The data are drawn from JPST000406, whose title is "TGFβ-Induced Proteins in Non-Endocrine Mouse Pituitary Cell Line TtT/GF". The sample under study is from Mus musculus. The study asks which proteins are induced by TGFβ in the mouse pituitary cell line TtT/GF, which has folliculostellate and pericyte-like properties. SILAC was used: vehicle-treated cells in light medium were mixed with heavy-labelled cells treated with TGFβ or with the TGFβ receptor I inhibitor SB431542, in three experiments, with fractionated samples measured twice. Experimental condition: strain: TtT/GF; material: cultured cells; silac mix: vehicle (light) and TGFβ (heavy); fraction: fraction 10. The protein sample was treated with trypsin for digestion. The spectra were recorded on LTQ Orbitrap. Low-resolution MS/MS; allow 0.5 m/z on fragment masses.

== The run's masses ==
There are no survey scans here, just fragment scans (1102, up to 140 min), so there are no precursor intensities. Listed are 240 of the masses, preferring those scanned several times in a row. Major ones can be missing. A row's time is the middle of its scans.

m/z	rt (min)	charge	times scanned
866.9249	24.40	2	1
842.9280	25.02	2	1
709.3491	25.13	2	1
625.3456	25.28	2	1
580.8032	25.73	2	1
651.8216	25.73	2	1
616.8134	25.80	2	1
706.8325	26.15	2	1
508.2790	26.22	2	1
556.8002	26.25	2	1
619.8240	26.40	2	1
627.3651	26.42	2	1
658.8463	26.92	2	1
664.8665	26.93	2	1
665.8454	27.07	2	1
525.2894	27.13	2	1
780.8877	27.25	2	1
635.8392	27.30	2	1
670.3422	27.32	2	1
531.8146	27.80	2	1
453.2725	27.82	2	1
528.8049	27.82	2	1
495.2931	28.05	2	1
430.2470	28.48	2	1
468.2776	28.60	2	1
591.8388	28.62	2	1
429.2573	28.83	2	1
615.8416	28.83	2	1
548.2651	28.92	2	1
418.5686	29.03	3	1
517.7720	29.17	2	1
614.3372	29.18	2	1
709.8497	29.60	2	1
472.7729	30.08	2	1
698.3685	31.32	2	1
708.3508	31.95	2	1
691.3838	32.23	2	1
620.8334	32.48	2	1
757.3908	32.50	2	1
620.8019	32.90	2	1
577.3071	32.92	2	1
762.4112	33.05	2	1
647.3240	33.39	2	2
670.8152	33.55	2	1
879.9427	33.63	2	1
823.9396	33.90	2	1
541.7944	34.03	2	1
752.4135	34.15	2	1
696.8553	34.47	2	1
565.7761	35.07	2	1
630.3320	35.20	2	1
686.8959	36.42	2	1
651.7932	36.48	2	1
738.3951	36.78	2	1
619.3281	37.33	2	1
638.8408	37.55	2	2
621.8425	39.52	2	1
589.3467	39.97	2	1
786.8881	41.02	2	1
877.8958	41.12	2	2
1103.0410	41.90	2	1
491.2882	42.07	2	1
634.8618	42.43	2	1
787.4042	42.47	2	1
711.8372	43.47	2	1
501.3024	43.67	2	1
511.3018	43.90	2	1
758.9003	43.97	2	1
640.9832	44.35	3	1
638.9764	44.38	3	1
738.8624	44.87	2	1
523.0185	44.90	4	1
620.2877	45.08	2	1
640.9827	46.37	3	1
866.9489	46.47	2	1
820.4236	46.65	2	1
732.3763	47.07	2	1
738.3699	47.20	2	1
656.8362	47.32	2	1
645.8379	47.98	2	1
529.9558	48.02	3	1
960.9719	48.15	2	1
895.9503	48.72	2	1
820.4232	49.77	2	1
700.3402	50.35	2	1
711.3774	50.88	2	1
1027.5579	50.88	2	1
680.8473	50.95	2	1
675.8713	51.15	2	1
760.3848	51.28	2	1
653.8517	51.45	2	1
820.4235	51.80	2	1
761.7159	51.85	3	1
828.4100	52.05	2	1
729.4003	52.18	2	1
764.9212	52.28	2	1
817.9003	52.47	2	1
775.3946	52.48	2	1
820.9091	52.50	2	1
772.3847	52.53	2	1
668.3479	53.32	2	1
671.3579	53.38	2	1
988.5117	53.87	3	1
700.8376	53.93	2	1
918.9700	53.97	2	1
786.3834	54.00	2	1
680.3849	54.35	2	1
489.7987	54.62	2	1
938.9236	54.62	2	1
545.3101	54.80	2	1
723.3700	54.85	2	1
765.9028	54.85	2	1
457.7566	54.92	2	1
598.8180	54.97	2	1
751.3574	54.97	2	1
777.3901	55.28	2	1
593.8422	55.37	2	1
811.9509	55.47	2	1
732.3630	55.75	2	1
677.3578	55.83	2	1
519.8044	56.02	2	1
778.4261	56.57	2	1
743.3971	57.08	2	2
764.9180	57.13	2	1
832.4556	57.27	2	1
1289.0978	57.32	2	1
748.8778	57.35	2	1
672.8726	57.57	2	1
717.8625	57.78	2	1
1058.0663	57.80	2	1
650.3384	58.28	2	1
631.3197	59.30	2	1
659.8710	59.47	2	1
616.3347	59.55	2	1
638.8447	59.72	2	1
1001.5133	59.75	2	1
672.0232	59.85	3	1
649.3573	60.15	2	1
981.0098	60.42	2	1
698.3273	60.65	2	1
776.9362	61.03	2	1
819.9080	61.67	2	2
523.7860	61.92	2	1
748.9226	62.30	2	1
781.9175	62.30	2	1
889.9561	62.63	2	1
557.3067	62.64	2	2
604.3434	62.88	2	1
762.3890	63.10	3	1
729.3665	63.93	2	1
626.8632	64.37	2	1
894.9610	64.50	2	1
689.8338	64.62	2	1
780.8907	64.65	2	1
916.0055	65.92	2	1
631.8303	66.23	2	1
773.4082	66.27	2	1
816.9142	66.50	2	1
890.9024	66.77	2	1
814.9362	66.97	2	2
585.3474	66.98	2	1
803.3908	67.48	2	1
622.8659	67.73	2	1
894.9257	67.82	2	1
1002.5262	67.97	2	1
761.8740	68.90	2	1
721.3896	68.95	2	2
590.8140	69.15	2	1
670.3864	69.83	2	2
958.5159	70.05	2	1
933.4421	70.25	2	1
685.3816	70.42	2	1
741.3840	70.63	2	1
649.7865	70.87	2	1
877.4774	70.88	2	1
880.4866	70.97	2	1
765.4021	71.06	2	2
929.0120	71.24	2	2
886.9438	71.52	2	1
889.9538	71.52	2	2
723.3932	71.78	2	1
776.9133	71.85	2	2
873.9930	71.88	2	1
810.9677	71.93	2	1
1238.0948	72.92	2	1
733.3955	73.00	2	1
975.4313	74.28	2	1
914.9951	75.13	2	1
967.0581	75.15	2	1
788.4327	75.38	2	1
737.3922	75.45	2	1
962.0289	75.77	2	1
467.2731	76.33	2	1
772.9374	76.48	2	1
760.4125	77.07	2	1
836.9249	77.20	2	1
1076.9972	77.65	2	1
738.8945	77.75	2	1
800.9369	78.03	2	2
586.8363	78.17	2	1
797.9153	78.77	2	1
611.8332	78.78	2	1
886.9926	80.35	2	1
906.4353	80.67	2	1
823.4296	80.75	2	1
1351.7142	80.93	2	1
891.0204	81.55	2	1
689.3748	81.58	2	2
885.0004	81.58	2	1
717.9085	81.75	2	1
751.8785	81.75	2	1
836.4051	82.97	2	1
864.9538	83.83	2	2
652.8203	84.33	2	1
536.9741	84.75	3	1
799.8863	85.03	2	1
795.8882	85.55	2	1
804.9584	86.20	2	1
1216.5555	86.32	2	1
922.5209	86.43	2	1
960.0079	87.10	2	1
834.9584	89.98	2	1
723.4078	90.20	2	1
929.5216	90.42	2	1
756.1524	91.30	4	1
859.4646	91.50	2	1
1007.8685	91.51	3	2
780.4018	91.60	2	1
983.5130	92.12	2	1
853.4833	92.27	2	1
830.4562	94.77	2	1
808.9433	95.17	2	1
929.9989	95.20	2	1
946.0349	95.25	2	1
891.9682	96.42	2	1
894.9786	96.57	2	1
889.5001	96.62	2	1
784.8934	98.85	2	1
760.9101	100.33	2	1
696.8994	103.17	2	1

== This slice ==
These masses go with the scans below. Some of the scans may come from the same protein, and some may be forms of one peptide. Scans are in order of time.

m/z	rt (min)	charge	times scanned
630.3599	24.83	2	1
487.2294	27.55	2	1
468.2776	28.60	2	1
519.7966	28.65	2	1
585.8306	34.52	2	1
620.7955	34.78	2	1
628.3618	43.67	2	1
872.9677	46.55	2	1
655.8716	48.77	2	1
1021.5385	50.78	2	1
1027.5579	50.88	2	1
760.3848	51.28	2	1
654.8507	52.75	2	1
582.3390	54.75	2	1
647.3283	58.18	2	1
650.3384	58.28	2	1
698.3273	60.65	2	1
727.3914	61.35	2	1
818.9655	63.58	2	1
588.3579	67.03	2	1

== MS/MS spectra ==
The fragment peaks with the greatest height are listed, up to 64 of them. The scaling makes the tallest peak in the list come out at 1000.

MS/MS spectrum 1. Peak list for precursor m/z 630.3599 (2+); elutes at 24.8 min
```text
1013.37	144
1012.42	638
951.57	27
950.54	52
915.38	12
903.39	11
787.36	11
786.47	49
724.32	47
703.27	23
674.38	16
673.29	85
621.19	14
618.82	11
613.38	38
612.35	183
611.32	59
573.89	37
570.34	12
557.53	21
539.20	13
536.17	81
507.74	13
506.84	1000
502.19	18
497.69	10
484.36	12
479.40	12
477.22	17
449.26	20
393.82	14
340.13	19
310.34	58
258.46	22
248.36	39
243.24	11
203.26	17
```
ID: IK[Label:13C(6)]PEIHPEER[Label:13C(6)]
Reliability: confident
Assignments:
ion	m/z
b2+	248.36
y2+	310.34
y7-H2O++	449.26
y8++	506.84
y4+	536.17
y9++	573.89
y5+	673.29
y5+ 13C	674.38
b6+	724.32
y6+	786.47
y6+ 13C	787.36
b8+	950.54
b8+ 13C	951.57
y8+	1012.42
y8+ 13C	1013.37

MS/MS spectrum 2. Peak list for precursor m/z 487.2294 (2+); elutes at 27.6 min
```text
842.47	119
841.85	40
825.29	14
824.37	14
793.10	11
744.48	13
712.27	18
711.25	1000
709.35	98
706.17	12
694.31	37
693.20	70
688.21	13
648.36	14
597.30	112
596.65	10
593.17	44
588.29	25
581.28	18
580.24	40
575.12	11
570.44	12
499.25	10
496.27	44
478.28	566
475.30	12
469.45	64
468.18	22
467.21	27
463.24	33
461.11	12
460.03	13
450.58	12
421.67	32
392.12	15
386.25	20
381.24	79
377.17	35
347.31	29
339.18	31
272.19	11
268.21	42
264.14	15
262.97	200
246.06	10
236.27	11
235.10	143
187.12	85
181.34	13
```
ID: MMNTDLSR[Label:13C(6)]
Reliability: confident
Assignments:
ion	m/z
a2+	235.10
b2+	262.97
y2+	268.21
b3+	377.17
y3+	381.24
y7++	421.67
p-H2O++	478.28
y4+	496.27
y5-NH3+	580.24
y5-NH3+ 13C	581.28
b5+	593.17
y5+	597.30
y6+	711.25
y6+ 13C	712.27
y7+	842.47

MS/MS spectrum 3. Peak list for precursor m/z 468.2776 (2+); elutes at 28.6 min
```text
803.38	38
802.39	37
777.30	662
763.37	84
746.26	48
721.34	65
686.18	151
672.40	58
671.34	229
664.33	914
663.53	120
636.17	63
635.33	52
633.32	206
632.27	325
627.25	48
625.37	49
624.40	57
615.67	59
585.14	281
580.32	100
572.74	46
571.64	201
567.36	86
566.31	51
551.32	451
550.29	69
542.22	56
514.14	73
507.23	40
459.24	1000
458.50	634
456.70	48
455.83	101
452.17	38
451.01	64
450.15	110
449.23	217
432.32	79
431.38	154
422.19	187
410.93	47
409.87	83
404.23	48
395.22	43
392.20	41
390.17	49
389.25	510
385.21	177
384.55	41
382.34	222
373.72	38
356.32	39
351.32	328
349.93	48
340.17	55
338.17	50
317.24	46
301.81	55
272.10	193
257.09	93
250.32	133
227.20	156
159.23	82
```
ID: SAILEATPK[Label:13C(6)]
Reliability: confident
Assignments:
ion	m/z
b2+	159.23
y2+	250.32
b3+	272.10
y3+	351.32
b4+	385.21
y7++	389.25
y4-H2O+	404.23
y4+	422.19
p-H2O++	459.24
b5+	514.14
y5+	551.32
b6-H2O+	567.36
b6+	585.14
y6+	664.33
b7+	686.18
y7+	777.30

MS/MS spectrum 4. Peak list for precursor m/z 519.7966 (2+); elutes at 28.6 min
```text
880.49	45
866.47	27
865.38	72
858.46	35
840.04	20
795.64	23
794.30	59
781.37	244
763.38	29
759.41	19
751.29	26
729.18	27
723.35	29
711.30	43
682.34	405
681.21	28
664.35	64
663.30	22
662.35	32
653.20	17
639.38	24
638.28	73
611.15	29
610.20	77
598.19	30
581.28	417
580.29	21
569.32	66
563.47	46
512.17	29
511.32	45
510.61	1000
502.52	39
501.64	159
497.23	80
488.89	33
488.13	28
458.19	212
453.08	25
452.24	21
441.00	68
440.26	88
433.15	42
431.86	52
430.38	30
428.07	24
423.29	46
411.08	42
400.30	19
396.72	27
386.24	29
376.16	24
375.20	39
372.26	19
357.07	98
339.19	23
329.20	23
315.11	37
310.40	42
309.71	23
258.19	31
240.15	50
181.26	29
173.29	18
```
ID: GTVVTGTLER[Label:13C(6)]
Reliability: confident
Assignments:
ion	m/z
b3-H2O+	240.15
b3+	258.19
a4+	329.20
b4-H2O+	339.19
b4+	357.07
y3+	423.29
b5-H2O+	440.26
b5+	458.19
b6-H2O+	497.23
p-H2O++	510.61
y5+	581.28
b7-H2O+	598.19
y6-H2O+	664.35
y6+	682.34
b8-H2O+	711.30
y7-H2O+	763.38
y7+	781.37
b9+	858.46
y8+	880.49

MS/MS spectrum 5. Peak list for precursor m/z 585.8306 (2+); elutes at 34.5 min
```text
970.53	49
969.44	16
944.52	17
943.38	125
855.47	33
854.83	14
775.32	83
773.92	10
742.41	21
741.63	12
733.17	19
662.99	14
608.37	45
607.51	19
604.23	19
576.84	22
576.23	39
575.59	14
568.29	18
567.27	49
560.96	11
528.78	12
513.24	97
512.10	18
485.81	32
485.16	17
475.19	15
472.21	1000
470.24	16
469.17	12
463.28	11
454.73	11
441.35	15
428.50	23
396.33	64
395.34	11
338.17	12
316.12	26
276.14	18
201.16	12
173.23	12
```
ID: TVDLK[Label:13C(6)]PDWGK[Label:13C(6)]
Reliability: confident
Assignments:
ion	m/z
b3+	316.12
y3+	396.33
y7++	428.50
b8-H2O++	472.21
y8++	485.81
p-H2O++	576.84
y5+	608.37
y6+	742.41
b7+	775.32
y7+	855.47
b8-H2O+	943.38
y8+	970.53

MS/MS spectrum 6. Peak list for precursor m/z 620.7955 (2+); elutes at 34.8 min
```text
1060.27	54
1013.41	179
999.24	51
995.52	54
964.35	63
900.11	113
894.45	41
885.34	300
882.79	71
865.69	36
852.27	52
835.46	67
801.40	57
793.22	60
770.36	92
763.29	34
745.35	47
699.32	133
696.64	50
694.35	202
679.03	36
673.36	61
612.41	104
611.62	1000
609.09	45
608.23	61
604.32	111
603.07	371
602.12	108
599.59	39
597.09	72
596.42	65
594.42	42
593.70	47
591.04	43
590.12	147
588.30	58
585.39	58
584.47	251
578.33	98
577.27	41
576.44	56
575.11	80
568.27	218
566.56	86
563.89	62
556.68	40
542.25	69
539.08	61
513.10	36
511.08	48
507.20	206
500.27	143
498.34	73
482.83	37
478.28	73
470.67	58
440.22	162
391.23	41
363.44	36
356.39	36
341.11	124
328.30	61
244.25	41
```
ID: NLQDAMQVC[Carbamidomethyl]R[Label:13C(6)]
Reliability: confident
Assignments:
ion	m/z
y2+	341.11
y3+	440.22
y8++	507.20
b5+	542.25
y4+	568.27
p-H2O++	611.62
b6+	673.36
y5+	699.32
y6+	770.36
b7+	801.40
y7+	885.34
y8+	1013.41

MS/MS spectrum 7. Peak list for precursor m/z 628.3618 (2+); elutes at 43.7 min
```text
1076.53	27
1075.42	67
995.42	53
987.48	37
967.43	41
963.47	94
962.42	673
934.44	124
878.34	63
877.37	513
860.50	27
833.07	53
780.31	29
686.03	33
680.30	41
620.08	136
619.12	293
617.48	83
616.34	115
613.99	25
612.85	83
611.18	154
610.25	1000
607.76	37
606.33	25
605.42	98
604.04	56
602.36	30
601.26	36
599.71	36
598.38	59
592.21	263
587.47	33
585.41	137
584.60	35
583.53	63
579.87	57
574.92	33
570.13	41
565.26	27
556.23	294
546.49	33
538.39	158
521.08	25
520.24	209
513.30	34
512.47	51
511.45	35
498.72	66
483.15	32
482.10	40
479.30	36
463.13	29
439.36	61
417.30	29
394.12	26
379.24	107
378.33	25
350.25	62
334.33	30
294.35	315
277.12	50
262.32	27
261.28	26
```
ID: SER[Label:13C(6)]PPIFEIR[Label:13C(6)]
Reliability: confident
Assignments:
ion	m/z
y2-NH3+	277.12
y2+	294.35
b3+	379.24
y8++	520.24
b9++	538.39
b5-NH3+	556.23
y4+	570.13
p-H2O++	619.12
y6+	780.31
y7-NH3+	860.50
y7+	877.37
y7+ 13C	878.34
a8+	934.44
b8+	962.42
b8+ 13C	963.47
b9+	1075.42
b9+ 13C	1076.53

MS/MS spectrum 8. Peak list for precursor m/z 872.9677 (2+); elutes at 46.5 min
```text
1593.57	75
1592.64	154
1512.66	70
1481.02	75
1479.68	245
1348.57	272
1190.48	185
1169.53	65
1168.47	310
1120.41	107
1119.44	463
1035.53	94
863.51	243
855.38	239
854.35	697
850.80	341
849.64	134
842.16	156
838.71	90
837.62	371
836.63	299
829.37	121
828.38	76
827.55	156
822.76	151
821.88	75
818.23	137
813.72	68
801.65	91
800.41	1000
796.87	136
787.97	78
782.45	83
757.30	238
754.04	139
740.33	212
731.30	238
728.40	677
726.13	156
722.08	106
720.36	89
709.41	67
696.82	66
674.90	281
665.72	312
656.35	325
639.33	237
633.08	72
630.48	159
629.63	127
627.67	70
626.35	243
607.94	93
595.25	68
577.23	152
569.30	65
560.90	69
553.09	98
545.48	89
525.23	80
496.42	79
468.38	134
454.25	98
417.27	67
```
ID: TSILR[Label:13C(6)]PGGSEDASAMLK[Label:13C(6)]
Reliability: confident
Assignments:
ion	m/z
b5+	577.23
y6+	626.35
b13++	639.33
b6-H2O+	656.35
y13++	665.72
b14++	674.90
b7+	731.30
b15++	740.33
b16++	796.87
b11+	1119.44
b11+ 13C	1120.41
y12+	1168.47
y12+ 13C	1169.53
b12+	1190.48
b14+	1348.57
b15+	1479.68
b16+	1592.64
b16+ 13C	1593.57

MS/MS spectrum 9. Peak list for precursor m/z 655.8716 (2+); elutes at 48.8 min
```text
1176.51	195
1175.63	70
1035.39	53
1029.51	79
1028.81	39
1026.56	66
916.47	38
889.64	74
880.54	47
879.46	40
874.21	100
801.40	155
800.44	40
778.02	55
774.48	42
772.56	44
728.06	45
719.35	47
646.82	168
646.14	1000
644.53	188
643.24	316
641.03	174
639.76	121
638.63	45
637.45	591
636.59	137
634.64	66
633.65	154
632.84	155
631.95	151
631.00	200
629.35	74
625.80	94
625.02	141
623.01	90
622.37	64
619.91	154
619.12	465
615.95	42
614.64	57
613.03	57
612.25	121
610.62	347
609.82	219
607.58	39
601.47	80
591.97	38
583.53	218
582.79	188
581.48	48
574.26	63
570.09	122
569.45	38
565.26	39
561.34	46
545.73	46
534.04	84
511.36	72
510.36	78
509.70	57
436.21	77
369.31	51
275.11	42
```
ID: K[Label:13C(6)]FLDGIYVSEK[Label:13C(6)]
Reliability: possible
Assignments:
ion	m/z
y3+	369.31
b4+	510.36
p-H2O++	646.82
y7+	801.40
y8+	916.47
y10+	1176.51

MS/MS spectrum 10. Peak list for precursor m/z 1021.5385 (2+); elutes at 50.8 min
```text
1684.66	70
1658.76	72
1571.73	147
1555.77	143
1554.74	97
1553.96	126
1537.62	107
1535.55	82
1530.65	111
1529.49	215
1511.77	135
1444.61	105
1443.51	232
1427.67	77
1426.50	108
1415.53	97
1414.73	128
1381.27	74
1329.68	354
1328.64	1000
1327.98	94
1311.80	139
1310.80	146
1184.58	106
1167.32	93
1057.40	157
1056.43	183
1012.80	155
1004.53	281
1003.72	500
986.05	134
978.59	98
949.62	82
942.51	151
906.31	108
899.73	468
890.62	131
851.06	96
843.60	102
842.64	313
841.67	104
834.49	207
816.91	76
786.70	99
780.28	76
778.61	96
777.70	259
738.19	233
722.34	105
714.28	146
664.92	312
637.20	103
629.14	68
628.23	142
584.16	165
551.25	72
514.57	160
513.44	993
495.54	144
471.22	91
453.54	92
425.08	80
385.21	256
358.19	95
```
ID: MILIQDGSQNTNVDKPLR
Reliability: confident
Assignments:
ion	m/z
b3+	358.19
y3+	385.21
b4+	471.22
y4+	513.44
y4+ 13C	514.57
y5+	628.23
y5+ 13C	629.14
y12++	664.92
b6+	714.28
y13++	722.34
y7+	841.67
y15++	842.64
y16++	899.73
y8+	942.51
p-H2O++	1012.80
y9+	1056.43
y10+	1184.58
y12+	1328.64
y12+ 13C	1329.68
b13+	1414.73
y13+	1443.51
y13+ 13C	1444.61
b14-H2O+	1511.77
b14+	1529.49
b14+ 13C	1530.65
y14+	1571.73
y15+	1684.66

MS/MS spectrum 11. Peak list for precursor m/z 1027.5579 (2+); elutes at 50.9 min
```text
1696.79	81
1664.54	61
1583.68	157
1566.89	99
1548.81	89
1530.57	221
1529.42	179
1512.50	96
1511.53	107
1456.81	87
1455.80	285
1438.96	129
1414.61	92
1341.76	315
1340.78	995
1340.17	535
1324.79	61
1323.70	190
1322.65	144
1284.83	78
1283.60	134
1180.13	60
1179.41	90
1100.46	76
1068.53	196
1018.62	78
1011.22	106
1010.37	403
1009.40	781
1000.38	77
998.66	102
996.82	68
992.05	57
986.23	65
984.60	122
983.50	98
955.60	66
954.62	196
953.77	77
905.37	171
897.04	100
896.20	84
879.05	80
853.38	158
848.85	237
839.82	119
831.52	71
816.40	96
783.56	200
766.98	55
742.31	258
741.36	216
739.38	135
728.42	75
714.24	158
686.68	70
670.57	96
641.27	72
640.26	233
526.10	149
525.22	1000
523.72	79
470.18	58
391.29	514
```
Compared with scan 10, the neutral mass is about 12.04 Da heavier. The peaks in common include that scan's b6+ and b13+. Shifted by that mass: scan 10's y4+ to 525.22, y5+ to 640.26, y7+ to 853.38, y8+ to 954.62, y9+ to 1068.53.
ID: MILIQDGSQNTNVDK[Label:13C(6)]PLR[Label:13C(6)]
Reliability: confident
Assignments:
ion	m/z
y3+	391.29
y4+	525.22
y4+ 13C	526.10
y5+	640.26
y5+ 13C	641.27
b6+	714.24
y13++	728.42
y6+	739.38
y15-H2O++	839.82
y15++	848.85
y7+	853.38
y16++	905.37
y8+	954.62
y8+ 13C	955.60
p-H2O++	1018.62
y9+	1068.53
b10+	1100.46
y11+	1283.60
y12-H2O+	1322.65
y12+	1340.78
y12+ 13C	1341.76
b13+	1414.61
b14-H2O+	1511.53
b14-H2O+ 13C	1512.50
y14+	1583.68
y15+	1696.79

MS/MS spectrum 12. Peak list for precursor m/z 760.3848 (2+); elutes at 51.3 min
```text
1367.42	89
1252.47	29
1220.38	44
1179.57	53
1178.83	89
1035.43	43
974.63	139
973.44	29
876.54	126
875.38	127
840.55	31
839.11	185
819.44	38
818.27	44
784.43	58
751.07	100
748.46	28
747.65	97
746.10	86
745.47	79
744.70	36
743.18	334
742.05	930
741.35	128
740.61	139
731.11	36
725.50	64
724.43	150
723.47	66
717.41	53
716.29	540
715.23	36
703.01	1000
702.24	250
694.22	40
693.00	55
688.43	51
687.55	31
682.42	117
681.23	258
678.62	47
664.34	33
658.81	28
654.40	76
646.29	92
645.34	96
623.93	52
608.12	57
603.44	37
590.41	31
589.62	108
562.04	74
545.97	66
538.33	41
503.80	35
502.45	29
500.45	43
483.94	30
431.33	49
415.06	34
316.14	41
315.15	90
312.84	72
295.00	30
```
ID: DPEGFVGHPVNAFK[Label:13C(6)]
Reliability: confident
Assignments:
ion	m/z
b5+	545.97
y11++	589.62
b6+	645.34
y12++	654.40
y6-NH3+	664.34
y6+	681.23
y6+ 13C	682.42
b7+	702.24
y13++	703.01
p-H2O++	751.07
y7+	818.27
b8+	839.11
y8+	875.38
y9+	974.63
b10+	1035.43
y11+	1178.83
b12+	1220.38
b13+	1367.42

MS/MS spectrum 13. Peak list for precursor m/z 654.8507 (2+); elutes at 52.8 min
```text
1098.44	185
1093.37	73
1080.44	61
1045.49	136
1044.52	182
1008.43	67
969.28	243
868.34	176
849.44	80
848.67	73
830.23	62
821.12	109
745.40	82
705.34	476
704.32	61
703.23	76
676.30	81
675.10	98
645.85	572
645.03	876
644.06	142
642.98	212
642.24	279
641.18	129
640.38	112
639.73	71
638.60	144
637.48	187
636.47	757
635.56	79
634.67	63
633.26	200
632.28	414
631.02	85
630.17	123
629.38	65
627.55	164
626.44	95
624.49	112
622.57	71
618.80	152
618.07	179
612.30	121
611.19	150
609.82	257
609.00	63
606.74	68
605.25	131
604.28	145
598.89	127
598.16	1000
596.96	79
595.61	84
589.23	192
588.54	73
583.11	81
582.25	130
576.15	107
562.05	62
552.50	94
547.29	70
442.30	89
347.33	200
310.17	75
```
ID: IPETYPFNPPK[Label:13C(6)]
Reliability: confident
Assignments:
ion	m/z
y3+	347.33
y10++	598.16
b5+	604.28
y6+	705.34
b7-H2O+	830.23
y7+	868.34
y8+	969.28
y9-H2O+	1080.44
y9+	1098.44

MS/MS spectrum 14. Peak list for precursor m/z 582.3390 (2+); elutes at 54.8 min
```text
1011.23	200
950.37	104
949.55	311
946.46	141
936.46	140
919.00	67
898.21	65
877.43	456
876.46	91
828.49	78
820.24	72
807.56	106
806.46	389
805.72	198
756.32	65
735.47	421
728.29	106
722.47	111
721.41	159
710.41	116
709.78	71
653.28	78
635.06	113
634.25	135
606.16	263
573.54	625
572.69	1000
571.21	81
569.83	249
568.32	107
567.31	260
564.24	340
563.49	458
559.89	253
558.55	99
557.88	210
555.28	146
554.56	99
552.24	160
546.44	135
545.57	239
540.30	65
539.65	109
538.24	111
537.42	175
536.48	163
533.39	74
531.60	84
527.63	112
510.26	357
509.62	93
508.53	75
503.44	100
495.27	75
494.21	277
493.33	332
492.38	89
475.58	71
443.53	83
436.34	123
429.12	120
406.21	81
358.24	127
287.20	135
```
ID: TGQAAELGGLLK[Label:13C(6)]
Reliability: confident
Assignments:
ion	m/z
b3+	287.20
b4+	358.24
b5+	429.12
y4+	436.34
y5+	493.33
y10++	503.44
b6-H2O+	540.30
y6+	606.16
b7-H2O+	653.28
b8+	728.29
y7+	735.47
y8+	806.46
y8+ 13C	807.56
y9+	877.43
b10+	898.21

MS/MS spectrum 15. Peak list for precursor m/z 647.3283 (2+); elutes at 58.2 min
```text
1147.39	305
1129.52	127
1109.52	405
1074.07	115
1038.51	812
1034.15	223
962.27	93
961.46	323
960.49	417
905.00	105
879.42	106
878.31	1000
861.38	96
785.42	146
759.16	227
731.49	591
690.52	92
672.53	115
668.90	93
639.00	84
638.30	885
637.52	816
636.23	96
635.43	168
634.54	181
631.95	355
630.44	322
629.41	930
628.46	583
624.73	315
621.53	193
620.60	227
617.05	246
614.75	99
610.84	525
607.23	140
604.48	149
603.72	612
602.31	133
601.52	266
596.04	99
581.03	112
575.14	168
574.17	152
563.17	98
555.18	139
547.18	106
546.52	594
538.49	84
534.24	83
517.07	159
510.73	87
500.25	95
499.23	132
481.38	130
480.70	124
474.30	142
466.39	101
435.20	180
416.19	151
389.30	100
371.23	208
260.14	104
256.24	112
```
ID: SPAC[Carbamidomethyl]FTLQELK
Reliability: confident
Assignments:
ion	m/z
b3+	256.24
y2+	260.14
y3-H2O+	371.23
y3+	389.30
b4+	416.19
y4-H2O+	499.23
y4+	517.07
b5+	563.17
y10++	603.72
p-H2O++	638.30
y6+	731.49
y7+	878.31
y7+ 13C	879.42
y8+	1038.51
y9+	1109.52
b10-H2O+	1129.52
b10+	1147.39

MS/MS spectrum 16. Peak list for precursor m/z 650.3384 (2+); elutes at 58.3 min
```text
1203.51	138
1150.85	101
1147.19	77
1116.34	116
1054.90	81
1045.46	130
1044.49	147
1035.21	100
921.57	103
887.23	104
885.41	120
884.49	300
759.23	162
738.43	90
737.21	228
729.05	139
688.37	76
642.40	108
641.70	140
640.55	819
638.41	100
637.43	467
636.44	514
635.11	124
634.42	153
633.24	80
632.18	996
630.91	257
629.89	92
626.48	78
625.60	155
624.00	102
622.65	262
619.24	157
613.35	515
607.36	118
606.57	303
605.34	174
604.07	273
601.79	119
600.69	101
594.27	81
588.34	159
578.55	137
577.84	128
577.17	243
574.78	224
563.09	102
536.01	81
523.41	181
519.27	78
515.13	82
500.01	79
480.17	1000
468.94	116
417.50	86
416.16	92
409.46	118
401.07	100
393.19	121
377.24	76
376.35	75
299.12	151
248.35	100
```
Compared with scan 15, the neutral mass is about 6.02 Da heavier. Shared peaks include scan 15's b4+ and b5+. Shifted by that mass, divided by the ion's charge: that scan's y4+ to 523.41, y7+ to 884.49, y8+ to 1044.49, y10++ to 606.57.
ID: SPAC[Carbamidomethyl]FTLQELK[Label:13C(6)]
Reliability: confident
Assignments:
ion	m/z
y3-H2O+	377.24
b4+	416.16
y4+	523.41
b5+	563.09
y10++	606.57
y5+	636.44
b7-H2O+	759.23
y7+	884.49
y7+ 13C	885.41
y8+	1044.49

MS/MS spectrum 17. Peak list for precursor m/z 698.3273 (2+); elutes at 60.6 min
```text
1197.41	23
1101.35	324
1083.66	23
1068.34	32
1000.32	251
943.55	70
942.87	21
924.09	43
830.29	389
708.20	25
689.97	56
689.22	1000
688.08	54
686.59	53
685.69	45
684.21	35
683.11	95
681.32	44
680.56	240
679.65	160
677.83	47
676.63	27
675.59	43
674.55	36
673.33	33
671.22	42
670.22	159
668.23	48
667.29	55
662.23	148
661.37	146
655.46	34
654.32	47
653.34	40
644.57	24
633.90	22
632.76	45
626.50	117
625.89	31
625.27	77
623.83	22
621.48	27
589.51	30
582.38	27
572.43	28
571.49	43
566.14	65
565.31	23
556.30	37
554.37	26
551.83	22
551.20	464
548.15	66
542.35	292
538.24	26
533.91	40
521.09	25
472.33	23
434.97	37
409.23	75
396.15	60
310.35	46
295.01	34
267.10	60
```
ID: MYTGLC[Carbamidomethyl]NFVER[Label:13C(6)]
Reliability: confident
Assignments:
ion	m/z
a2+	267.10
b2+	295.01
b3+	396.15
y3+	409.23
b4-H2O+	434.97
y9-H2O++	542.35
b5-H2O+	548.15
y9++	551.20
y4+	556.30
b5+	566.14
y5+	670.22
y5+ 13C	671.22
p-H2O++	689.22
b6-H2O+	708.20
y6+	830.29
y8+	1000.32
b9-H2O+	1068.34
y9+	1101.35
b10-H2O+	1197.41

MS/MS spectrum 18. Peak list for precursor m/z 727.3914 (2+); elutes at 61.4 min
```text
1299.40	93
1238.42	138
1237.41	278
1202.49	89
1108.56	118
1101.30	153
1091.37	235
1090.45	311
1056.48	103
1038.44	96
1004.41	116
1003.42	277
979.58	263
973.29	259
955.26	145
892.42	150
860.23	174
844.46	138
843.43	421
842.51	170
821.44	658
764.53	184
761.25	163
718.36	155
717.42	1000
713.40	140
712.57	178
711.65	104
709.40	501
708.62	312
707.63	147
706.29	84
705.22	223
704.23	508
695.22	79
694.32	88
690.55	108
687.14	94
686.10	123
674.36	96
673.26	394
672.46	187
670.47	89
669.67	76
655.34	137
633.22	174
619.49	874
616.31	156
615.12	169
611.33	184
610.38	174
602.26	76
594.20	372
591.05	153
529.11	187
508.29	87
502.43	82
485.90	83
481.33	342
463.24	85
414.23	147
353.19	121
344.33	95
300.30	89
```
ID: TMLESAGGLIQTAR[Label:13C(6)]
Reliability: confident
Assignments:
ion	m/z
y3+	353.19
y4-H2O+	463.24
y4+	481.33
y5+	594.20
y12-H2O++	602.26
y12++	611.33
b6-H2O+	615.12
b6+	633.22
y6+	707.63
y7+	764.53
y8+	821.44
b9+	860.23
y9+	892.42
b10+	973.29
y10+	979.58
y11+	1108.56
b12+	1202.49

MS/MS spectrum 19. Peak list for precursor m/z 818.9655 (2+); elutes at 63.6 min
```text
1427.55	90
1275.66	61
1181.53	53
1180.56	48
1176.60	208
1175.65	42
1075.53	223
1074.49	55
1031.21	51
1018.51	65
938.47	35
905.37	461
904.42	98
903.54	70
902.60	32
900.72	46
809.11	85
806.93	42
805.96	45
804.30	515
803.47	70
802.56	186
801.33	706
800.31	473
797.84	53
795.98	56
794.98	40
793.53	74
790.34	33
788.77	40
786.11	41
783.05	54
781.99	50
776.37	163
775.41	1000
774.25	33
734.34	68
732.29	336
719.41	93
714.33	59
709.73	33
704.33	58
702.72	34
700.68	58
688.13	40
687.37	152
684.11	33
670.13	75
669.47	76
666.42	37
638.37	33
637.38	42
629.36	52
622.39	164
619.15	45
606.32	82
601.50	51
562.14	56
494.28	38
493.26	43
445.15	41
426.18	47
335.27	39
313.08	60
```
ID: YVVVTGITPTPLGEGK[Label:13C(6)]
Reliability: confident
Assignments:
ion	m/z
b5+	562.14
y6+	606.32
b6+	619.15
a7+	704.33
b7-H2O+	714.33
b7+	732.29
y8+	804.30
y9+	905.37
y10+	1018.51
y11+	1075.53
y12+	1176.60
y13+	1275.66
b14+	1427.55

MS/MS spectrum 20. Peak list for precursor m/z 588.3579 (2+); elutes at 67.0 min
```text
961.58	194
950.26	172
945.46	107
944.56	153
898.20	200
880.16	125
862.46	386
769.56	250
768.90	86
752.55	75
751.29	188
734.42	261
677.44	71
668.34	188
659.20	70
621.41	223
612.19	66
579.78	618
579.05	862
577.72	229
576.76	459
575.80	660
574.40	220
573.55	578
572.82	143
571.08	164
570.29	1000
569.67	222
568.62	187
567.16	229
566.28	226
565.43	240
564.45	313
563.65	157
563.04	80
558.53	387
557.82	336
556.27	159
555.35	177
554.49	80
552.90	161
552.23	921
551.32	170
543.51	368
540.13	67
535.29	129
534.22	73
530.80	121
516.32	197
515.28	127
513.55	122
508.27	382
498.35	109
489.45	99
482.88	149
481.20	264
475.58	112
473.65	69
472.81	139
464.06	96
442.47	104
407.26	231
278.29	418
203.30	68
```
ID: TLVQILTEPR[Label:13C(6)]
Reliability: confident
Assignments:
ion	m/z
y2+	278.29
y3+	407.26
b4+	442.47
y4+	508.27
b5+	555.35
p-H2O++	579.05
y5+	621.41
b6+	668.34
y6+	734.42
b7-NH3+	752.55
b7+	769.56
y7+	862.46
y8-NH3+	944.56
y8-NH3+ 13C	945.46
y8+	961.58

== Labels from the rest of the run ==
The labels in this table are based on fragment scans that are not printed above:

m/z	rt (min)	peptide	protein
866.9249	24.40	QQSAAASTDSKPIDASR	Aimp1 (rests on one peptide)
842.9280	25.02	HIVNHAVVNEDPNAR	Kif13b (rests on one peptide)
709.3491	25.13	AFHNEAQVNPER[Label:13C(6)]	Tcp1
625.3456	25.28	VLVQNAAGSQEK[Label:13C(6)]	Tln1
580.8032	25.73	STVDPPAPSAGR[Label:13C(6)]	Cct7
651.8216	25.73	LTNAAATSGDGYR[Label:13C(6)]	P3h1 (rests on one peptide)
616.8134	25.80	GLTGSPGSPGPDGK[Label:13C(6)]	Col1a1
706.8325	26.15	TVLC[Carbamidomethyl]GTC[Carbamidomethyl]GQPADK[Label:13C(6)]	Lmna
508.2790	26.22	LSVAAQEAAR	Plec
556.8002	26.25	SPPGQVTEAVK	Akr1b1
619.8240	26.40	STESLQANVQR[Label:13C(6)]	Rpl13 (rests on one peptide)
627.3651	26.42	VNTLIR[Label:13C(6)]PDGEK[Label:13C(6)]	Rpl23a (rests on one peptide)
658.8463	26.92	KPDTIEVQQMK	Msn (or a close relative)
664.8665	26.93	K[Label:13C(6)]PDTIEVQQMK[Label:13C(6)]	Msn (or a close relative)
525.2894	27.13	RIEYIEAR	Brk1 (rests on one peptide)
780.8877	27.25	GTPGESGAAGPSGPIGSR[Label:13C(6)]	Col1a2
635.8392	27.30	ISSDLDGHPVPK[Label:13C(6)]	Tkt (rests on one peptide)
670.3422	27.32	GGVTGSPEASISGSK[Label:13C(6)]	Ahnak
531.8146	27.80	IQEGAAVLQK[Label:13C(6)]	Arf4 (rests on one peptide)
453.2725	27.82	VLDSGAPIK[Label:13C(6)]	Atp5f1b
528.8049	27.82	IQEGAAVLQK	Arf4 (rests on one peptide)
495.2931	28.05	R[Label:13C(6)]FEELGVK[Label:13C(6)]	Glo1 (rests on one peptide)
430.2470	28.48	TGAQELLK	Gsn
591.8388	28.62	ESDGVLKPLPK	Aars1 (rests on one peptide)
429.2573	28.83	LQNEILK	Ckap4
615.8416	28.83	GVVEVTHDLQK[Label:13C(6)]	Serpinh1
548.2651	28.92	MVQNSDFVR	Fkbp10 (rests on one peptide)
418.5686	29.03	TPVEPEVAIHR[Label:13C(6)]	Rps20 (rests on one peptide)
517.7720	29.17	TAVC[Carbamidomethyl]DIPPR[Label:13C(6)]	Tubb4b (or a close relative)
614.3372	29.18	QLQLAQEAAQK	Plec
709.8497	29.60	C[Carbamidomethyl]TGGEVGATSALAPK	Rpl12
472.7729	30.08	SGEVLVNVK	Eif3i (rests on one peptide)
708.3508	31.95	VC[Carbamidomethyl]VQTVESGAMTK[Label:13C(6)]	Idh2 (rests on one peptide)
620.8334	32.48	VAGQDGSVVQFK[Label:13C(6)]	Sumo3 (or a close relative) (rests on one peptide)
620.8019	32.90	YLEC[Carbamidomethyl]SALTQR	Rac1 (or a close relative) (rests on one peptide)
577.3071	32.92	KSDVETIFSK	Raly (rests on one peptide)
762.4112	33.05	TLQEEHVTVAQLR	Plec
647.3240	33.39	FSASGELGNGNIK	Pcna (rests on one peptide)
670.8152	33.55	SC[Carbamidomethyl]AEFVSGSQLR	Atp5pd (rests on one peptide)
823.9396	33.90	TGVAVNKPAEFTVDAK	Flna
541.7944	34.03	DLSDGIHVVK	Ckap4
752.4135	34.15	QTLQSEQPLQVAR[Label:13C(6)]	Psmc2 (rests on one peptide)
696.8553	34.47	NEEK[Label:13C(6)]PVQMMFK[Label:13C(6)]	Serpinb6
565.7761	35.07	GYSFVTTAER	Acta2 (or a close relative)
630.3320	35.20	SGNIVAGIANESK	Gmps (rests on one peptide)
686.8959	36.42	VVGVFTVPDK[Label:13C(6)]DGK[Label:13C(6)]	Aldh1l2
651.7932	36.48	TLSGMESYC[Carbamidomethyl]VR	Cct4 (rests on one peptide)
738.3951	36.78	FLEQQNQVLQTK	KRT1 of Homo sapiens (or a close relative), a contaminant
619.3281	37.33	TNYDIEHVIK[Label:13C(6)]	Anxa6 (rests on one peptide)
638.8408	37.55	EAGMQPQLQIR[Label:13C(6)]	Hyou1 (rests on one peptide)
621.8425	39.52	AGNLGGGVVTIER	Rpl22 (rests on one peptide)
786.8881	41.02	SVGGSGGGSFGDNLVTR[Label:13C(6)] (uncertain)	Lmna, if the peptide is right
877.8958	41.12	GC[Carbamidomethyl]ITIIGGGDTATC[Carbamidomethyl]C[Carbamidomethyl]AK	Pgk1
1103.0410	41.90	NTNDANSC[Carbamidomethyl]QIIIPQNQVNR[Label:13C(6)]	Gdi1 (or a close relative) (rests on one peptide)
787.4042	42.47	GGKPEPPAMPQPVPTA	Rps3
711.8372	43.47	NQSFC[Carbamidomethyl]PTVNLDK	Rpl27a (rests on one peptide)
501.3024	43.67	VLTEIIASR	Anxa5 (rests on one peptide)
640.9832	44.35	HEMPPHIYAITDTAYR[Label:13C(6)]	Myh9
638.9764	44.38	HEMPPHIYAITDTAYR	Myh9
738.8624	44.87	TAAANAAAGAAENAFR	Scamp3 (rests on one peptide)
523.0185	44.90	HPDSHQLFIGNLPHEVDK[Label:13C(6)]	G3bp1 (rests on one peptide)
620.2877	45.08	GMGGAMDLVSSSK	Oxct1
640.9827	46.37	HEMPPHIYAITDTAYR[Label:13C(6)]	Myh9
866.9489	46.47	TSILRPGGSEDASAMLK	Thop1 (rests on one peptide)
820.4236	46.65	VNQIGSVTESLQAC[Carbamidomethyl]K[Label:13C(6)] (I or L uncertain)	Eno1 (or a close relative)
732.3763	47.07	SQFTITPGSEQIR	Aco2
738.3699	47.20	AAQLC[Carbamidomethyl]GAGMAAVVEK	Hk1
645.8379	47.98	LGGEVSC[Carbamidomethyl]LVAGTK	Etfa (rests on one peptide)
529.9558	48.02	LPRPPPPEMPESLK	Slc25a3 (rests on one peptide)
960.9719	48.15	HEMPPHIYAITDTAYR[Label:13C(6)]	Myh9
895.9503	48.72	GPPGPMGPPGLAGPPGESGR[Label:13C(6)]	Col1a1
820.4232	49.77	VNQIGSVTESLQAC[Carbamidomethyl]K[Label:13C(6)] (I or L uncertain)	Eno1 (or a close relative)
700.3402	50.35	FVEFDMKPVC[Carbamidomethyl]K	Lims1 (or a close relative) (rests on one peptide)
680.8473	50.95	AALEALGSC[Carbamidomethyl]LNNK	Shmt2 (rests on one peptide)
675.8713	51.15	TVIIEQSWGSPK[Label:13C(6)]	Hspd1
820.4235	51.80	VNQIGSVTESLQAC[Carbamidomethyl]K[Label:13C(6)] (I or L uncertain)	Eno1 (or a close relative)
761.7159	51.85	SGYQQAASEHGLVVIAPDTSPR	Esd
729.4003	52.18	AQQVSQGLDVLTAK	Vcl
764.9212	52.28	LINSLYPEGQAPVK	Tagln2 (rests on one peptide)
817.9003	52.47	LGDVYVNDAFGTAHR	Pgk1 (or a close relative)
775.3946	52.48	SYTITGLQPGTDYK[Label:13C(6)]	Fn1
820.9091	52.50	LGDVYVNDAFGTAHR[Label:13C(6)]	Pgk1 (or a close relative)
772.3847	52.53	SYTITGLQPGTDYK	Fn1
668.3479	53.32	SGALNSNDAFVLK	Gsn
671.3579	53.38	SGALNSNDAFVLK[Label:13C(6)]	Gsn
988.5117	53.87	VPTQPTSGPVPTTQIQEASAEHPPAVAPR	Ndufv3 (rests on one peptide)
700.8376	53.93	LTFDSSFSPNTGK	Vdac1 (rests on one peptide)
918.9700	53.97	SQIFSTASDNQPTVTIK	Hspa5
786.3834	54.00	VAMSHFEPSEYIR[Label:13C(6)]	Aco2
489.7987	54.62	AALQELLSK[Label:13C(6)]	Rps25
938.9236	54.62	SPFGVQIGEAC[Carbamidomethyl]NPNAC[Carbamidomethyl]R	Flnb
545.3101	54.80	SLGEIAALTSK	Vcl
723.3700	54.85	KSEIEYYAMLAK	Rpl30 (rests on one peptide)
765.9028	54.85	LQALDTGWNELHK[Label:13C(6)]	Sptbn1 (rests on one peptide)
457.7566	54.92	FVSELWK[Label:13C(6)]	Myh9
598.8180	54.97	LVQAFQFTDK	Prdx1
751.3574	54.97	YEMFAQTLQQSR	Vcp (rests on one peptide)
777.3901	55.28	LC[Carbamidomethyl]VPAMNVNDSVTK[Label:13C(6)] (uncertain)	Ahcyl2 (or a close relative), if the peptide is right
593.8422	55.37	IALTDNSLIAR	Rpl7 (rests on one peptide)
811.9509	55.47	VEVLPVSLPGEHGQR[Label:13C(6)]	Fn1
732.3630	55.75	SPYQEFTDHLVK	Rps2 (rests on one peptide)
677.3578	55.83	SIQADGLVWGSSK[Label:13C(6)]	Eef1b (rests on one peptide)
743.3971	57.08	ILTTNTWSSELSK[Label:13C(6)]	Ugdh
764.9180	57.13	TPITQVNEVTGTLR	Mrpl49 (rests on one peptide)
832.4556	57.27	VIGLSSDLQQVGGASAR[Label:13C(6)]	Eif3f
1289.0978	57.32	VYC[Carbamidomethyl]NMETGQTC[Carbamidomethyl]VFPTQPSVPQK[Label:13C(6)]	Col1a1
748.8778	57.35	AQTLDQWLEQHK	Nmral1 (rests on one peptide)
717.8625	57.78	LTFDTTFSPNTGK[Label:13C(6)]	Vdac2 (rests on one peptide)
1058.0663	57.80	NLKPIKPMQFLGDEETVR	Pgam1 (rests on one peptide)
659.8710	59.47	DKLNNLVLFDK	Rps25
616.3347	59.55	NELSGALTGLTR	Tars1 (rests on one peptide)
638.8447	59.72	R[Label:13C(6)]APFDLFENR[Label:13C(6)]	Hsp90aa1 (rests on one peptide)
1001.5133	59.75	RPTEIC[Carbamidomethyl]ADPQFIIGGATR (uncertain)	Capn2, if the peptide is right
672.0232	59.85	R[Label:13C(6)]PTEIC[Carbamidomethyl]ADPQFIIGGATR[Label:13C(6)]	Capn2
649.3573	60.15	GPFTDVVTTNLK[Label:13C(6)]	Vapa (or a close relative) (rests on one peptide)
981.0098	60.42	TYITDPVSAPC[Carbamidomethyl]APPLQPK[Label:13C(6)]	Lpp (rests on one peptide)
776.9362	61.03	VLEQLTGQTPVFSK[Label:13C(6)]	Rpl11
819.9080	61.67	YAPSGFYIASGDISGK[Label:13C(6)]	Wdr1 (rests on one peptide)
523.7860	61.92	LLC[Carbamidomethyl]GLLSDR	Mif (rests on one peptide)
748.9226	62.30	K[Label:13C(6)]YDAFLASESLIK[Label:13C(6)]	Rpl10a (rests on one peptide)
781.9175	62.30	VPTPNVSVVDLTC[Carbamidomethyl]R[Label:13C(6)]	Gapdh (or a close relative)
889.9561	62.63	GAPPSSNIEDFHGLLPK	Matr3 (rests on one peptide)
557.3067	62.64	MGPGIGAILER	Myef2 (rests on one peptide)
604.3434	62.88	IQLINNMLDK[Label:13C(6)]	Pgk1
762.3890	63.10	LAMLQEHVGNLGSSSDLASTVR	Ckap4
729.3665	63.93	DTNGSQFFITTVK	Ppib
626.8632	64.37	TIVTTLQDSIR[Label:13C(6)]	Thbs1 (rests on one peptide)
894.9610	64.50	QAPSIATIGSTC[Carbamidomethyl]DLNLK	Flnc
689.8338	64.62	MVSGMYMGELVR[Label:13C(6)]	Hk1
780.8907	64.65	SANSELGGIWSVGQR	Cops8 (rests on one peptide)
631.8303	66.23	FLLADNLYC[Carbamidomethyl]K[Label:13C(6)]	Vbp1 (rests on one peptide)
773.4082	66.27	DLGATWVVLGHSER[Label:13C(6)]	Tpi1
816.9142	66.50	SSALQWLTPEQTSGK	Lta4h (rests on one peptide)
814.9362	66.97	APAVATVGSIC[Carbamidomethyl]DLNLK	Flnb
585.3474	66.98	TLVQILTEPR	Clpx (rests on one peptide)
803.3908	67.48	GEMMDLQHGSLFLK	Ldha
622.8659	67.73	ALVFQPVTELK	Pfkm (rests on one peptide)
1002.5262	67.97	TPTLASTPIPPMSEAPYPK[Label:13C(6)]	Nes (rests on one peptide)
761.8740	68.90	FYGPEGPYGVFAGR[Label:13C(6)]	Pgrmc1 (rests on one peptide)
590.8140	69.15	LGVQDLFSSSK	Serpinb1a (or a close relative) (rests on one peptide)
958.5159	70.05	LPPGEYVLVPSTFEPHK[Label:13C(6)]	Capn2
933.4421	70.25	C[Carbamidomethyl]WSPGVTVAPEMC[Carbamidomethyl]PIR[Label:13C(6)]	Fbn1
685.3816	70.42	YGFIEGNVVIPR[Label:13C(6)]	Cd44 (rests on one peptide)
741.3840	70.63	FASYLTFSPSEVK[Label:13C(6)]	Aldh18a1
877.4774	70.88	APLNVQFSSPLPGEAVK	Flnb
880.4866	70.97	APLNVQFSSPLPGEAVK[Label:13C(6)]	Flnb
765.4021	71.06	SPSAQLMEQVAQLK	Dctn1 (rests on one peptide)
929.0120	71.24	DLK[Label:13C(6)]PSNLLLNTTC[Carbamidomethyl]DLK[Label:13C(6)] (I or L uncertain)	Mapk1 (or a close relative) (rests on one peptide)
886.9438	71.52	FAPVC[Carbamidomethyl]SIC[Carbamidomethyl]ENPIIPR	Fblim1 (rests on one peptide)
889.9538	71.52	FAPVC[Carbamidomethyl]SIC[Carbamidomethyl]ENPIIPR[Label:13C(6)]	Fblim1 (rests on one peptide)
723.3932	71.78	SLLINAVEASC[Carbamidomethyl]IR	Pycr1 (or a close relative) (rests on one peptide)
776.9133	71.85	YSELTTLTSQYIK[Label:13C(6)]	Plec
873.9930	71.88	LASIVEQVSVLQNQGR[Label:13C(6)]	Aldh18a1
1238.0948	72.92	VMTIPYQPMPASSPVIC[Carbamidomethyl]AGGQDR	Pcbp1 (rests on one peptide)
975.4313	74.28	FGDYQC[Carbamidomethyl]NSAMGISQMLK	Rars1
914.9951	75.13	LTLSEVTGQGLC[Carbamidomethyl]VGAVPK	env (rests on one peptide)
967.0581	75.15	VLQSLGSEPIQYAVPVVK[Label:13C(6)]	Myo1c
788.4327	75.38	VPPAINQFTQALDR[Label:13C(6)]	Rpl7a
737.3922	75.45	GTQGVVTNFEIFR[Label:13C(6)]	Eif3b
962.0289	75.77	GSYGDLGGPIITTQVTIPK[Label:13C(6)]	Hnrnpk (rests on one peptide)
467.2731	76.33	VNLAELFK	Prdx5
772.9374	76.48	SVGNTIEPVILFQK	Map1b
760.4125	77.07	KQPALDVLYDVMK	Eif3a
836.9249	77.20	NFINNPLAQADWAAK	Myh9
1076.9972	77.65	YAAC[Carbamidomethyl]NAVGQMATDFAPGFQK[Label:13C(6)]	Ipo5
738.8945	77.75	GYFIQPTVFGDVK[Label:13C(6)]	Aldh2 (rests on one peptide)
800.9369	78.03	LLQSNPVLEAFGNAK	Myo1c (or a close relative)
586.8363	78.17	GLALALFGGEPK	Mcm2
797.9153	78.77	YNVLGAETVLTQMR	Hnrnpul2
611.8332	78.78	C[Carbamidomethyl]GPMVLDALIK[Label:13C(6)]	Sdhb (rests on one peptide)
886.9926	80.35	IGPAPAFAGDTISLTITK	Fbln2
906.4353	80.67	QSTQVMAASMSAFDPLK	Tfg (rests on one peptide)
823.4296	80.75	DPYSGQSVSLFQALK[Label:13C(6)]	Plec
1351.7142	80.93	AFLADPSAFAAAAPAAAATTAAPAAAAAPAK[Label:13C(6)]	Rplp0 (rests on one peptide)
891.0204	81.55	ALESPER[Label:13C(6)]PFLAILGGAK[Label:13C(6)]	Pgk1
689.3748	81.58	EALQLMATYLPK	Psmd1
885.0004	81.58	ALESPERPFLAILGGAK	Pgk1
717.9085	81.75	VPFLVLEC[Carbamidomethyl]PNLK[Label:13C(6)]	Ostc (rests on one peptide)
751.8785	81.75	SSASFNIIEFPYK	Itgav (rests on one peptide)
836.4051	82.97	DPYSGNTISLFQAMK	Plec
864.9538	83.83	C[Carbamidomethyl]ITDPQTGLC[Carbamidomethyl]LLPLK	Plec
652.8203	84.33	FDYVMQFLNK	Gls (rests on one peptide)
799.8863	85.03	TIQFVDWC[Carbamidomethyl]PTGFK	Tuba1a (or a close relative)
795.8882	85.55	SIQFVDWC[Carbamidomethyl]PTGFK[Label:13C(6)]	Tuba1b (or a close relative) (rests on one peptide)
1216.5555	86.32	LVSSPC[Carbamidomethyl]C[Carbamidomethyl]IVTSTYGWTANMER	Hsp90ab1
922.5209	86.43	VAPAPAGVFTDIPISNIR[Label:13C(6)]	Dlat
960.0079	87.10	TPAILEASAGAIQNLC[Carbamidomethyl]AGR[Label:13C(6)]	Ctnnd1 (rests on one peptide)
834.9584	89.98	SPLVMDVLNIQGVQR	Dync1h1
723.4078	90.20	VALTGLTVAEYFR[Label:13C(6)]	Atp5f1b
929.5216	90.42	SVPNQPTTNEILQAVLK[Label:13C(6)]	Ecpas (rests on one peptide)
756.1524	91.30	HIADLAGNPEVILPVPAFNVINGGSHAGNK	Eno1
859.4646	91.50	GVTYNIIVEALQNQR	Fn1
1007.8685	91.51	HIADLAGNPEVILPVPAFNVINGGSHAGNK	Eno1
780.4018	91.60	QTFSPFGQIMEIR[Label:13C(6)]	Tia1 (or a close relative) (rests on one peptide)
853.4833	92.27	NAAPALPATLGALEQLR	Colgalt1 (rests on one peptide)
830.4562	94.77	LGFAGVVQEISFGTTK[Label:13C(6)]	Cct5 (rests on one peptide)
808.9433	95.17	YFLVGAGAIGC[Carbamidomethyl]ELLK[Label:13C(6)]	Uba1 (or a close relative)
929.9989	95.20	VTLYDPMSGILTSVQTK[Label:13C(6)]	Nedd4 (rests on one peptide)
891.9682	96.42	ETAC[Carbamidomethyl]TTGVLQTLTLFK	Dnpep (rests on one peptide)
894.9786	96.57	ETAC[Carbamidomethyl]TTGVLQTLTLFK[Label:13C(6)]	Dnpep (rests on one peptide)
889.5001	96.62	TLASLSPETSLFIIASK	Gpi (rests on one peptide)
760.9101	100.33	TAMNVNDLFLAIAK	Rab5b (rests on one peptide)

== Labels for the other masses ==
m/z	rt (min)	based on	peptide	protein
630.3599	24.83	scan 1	IK[Label:13C(6)]PEIHPEER[Label:13C(6)]	Csde1
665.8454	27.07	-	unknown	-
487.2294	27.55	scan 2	MMNTDLSR[Label:13C(6)]	Rpl4
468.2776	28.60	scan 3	SAILEATPK[Label:13C(6)]	Rrbp1
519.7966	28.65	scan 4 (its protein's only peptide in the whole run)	GTVVTGTLER[Label:13C(6)]	Tufm (rests on one peptide)
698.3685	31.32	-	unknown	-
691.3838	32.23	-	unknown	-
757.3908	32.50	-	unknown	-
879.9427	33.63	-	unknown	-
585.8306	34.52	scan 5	TVDLK[Label:13C(6)]PDWGK[Label:13C(6)]	Stip1
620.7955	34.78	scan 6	NLQDAMQVC[Carbamidomethyl]R[Label:13C(6)]	Cct3
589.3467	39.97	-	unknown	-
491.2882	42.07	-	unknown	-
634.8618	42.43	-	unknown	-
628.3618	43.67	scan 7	SER[Label:13C(6)]PPIFEIR[Label:13C(6)]	Lrp1
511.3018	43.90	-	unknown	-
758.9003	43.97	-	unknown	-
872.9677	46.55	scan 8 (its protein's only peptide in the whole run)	TSILR[Label:13C(6)]PGGSEDASAMLK[Label:13C(6)]	Thop1 (rests on one peptide)
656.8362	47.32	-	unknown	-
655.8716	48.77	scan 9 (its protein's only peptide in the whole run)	K[Label:13C(6)]FLDGIYVSEK[Label:13C(6)] (only a guess)	Rpl9, if the peptide is right (rests on one peptide)
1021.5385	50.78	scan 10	MILIQDGSQNTNVDKPLR	Khsrp
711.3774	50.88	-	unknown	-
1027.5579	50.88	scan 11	MILIQDGSQNTNVDK[Label:13C(6)]PLR[Label:13C(6)]	Khsrp
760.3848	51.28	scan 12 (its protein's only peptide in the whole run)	DPEGFVGHPVNAFK[Label:13C(6)]	P4ha1 (rests on one peptide)
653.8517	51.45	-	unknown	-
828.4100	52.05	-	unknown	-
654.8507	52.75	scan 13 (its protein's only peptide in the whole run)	IPETYPFNPPK[Label:13C(6)]	Ube2k (rests on one peptide)
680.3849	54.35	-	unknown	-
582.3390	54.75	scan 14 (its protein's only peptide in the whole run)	TGQAAELGGLLK[Label:13C(6)]	Psmd11 (rests on one peptide)
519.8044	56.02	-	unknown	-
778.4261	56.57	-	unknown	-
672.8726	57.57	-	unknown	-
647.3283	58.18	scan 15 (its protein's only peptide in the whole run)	SPAC[Carbamidomethyl]FTLQELK	Rangap1 (rests on one peptide)
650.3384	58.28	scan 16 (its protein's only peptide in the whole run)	SPAC[Carbamidomethyl]FTLQELK[Label:13C(6)]	Rangap1 (rests on one peptide)
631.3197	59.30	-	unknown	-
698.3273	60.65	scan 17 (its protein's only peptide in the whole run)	MYTGLC[Carbamidomethyl]NFVER[Label:13C(6)]	Timp3 (rests on one peptide)
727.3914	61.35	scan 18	TMLESAGGLIQTAR[Label:13C(6)]	Tln1
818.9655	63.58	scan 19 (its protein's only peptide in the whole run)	YVVVTGITPTPLGEGK[Label:13C(6)]	Mthfd1 (rests on one peptide)
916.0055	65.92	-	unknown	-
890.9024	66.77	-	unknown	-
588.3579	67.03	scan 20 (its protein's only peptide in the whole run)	TLVQILTEPR[Label:13C(6)]	Clpx (rests on one peptide)
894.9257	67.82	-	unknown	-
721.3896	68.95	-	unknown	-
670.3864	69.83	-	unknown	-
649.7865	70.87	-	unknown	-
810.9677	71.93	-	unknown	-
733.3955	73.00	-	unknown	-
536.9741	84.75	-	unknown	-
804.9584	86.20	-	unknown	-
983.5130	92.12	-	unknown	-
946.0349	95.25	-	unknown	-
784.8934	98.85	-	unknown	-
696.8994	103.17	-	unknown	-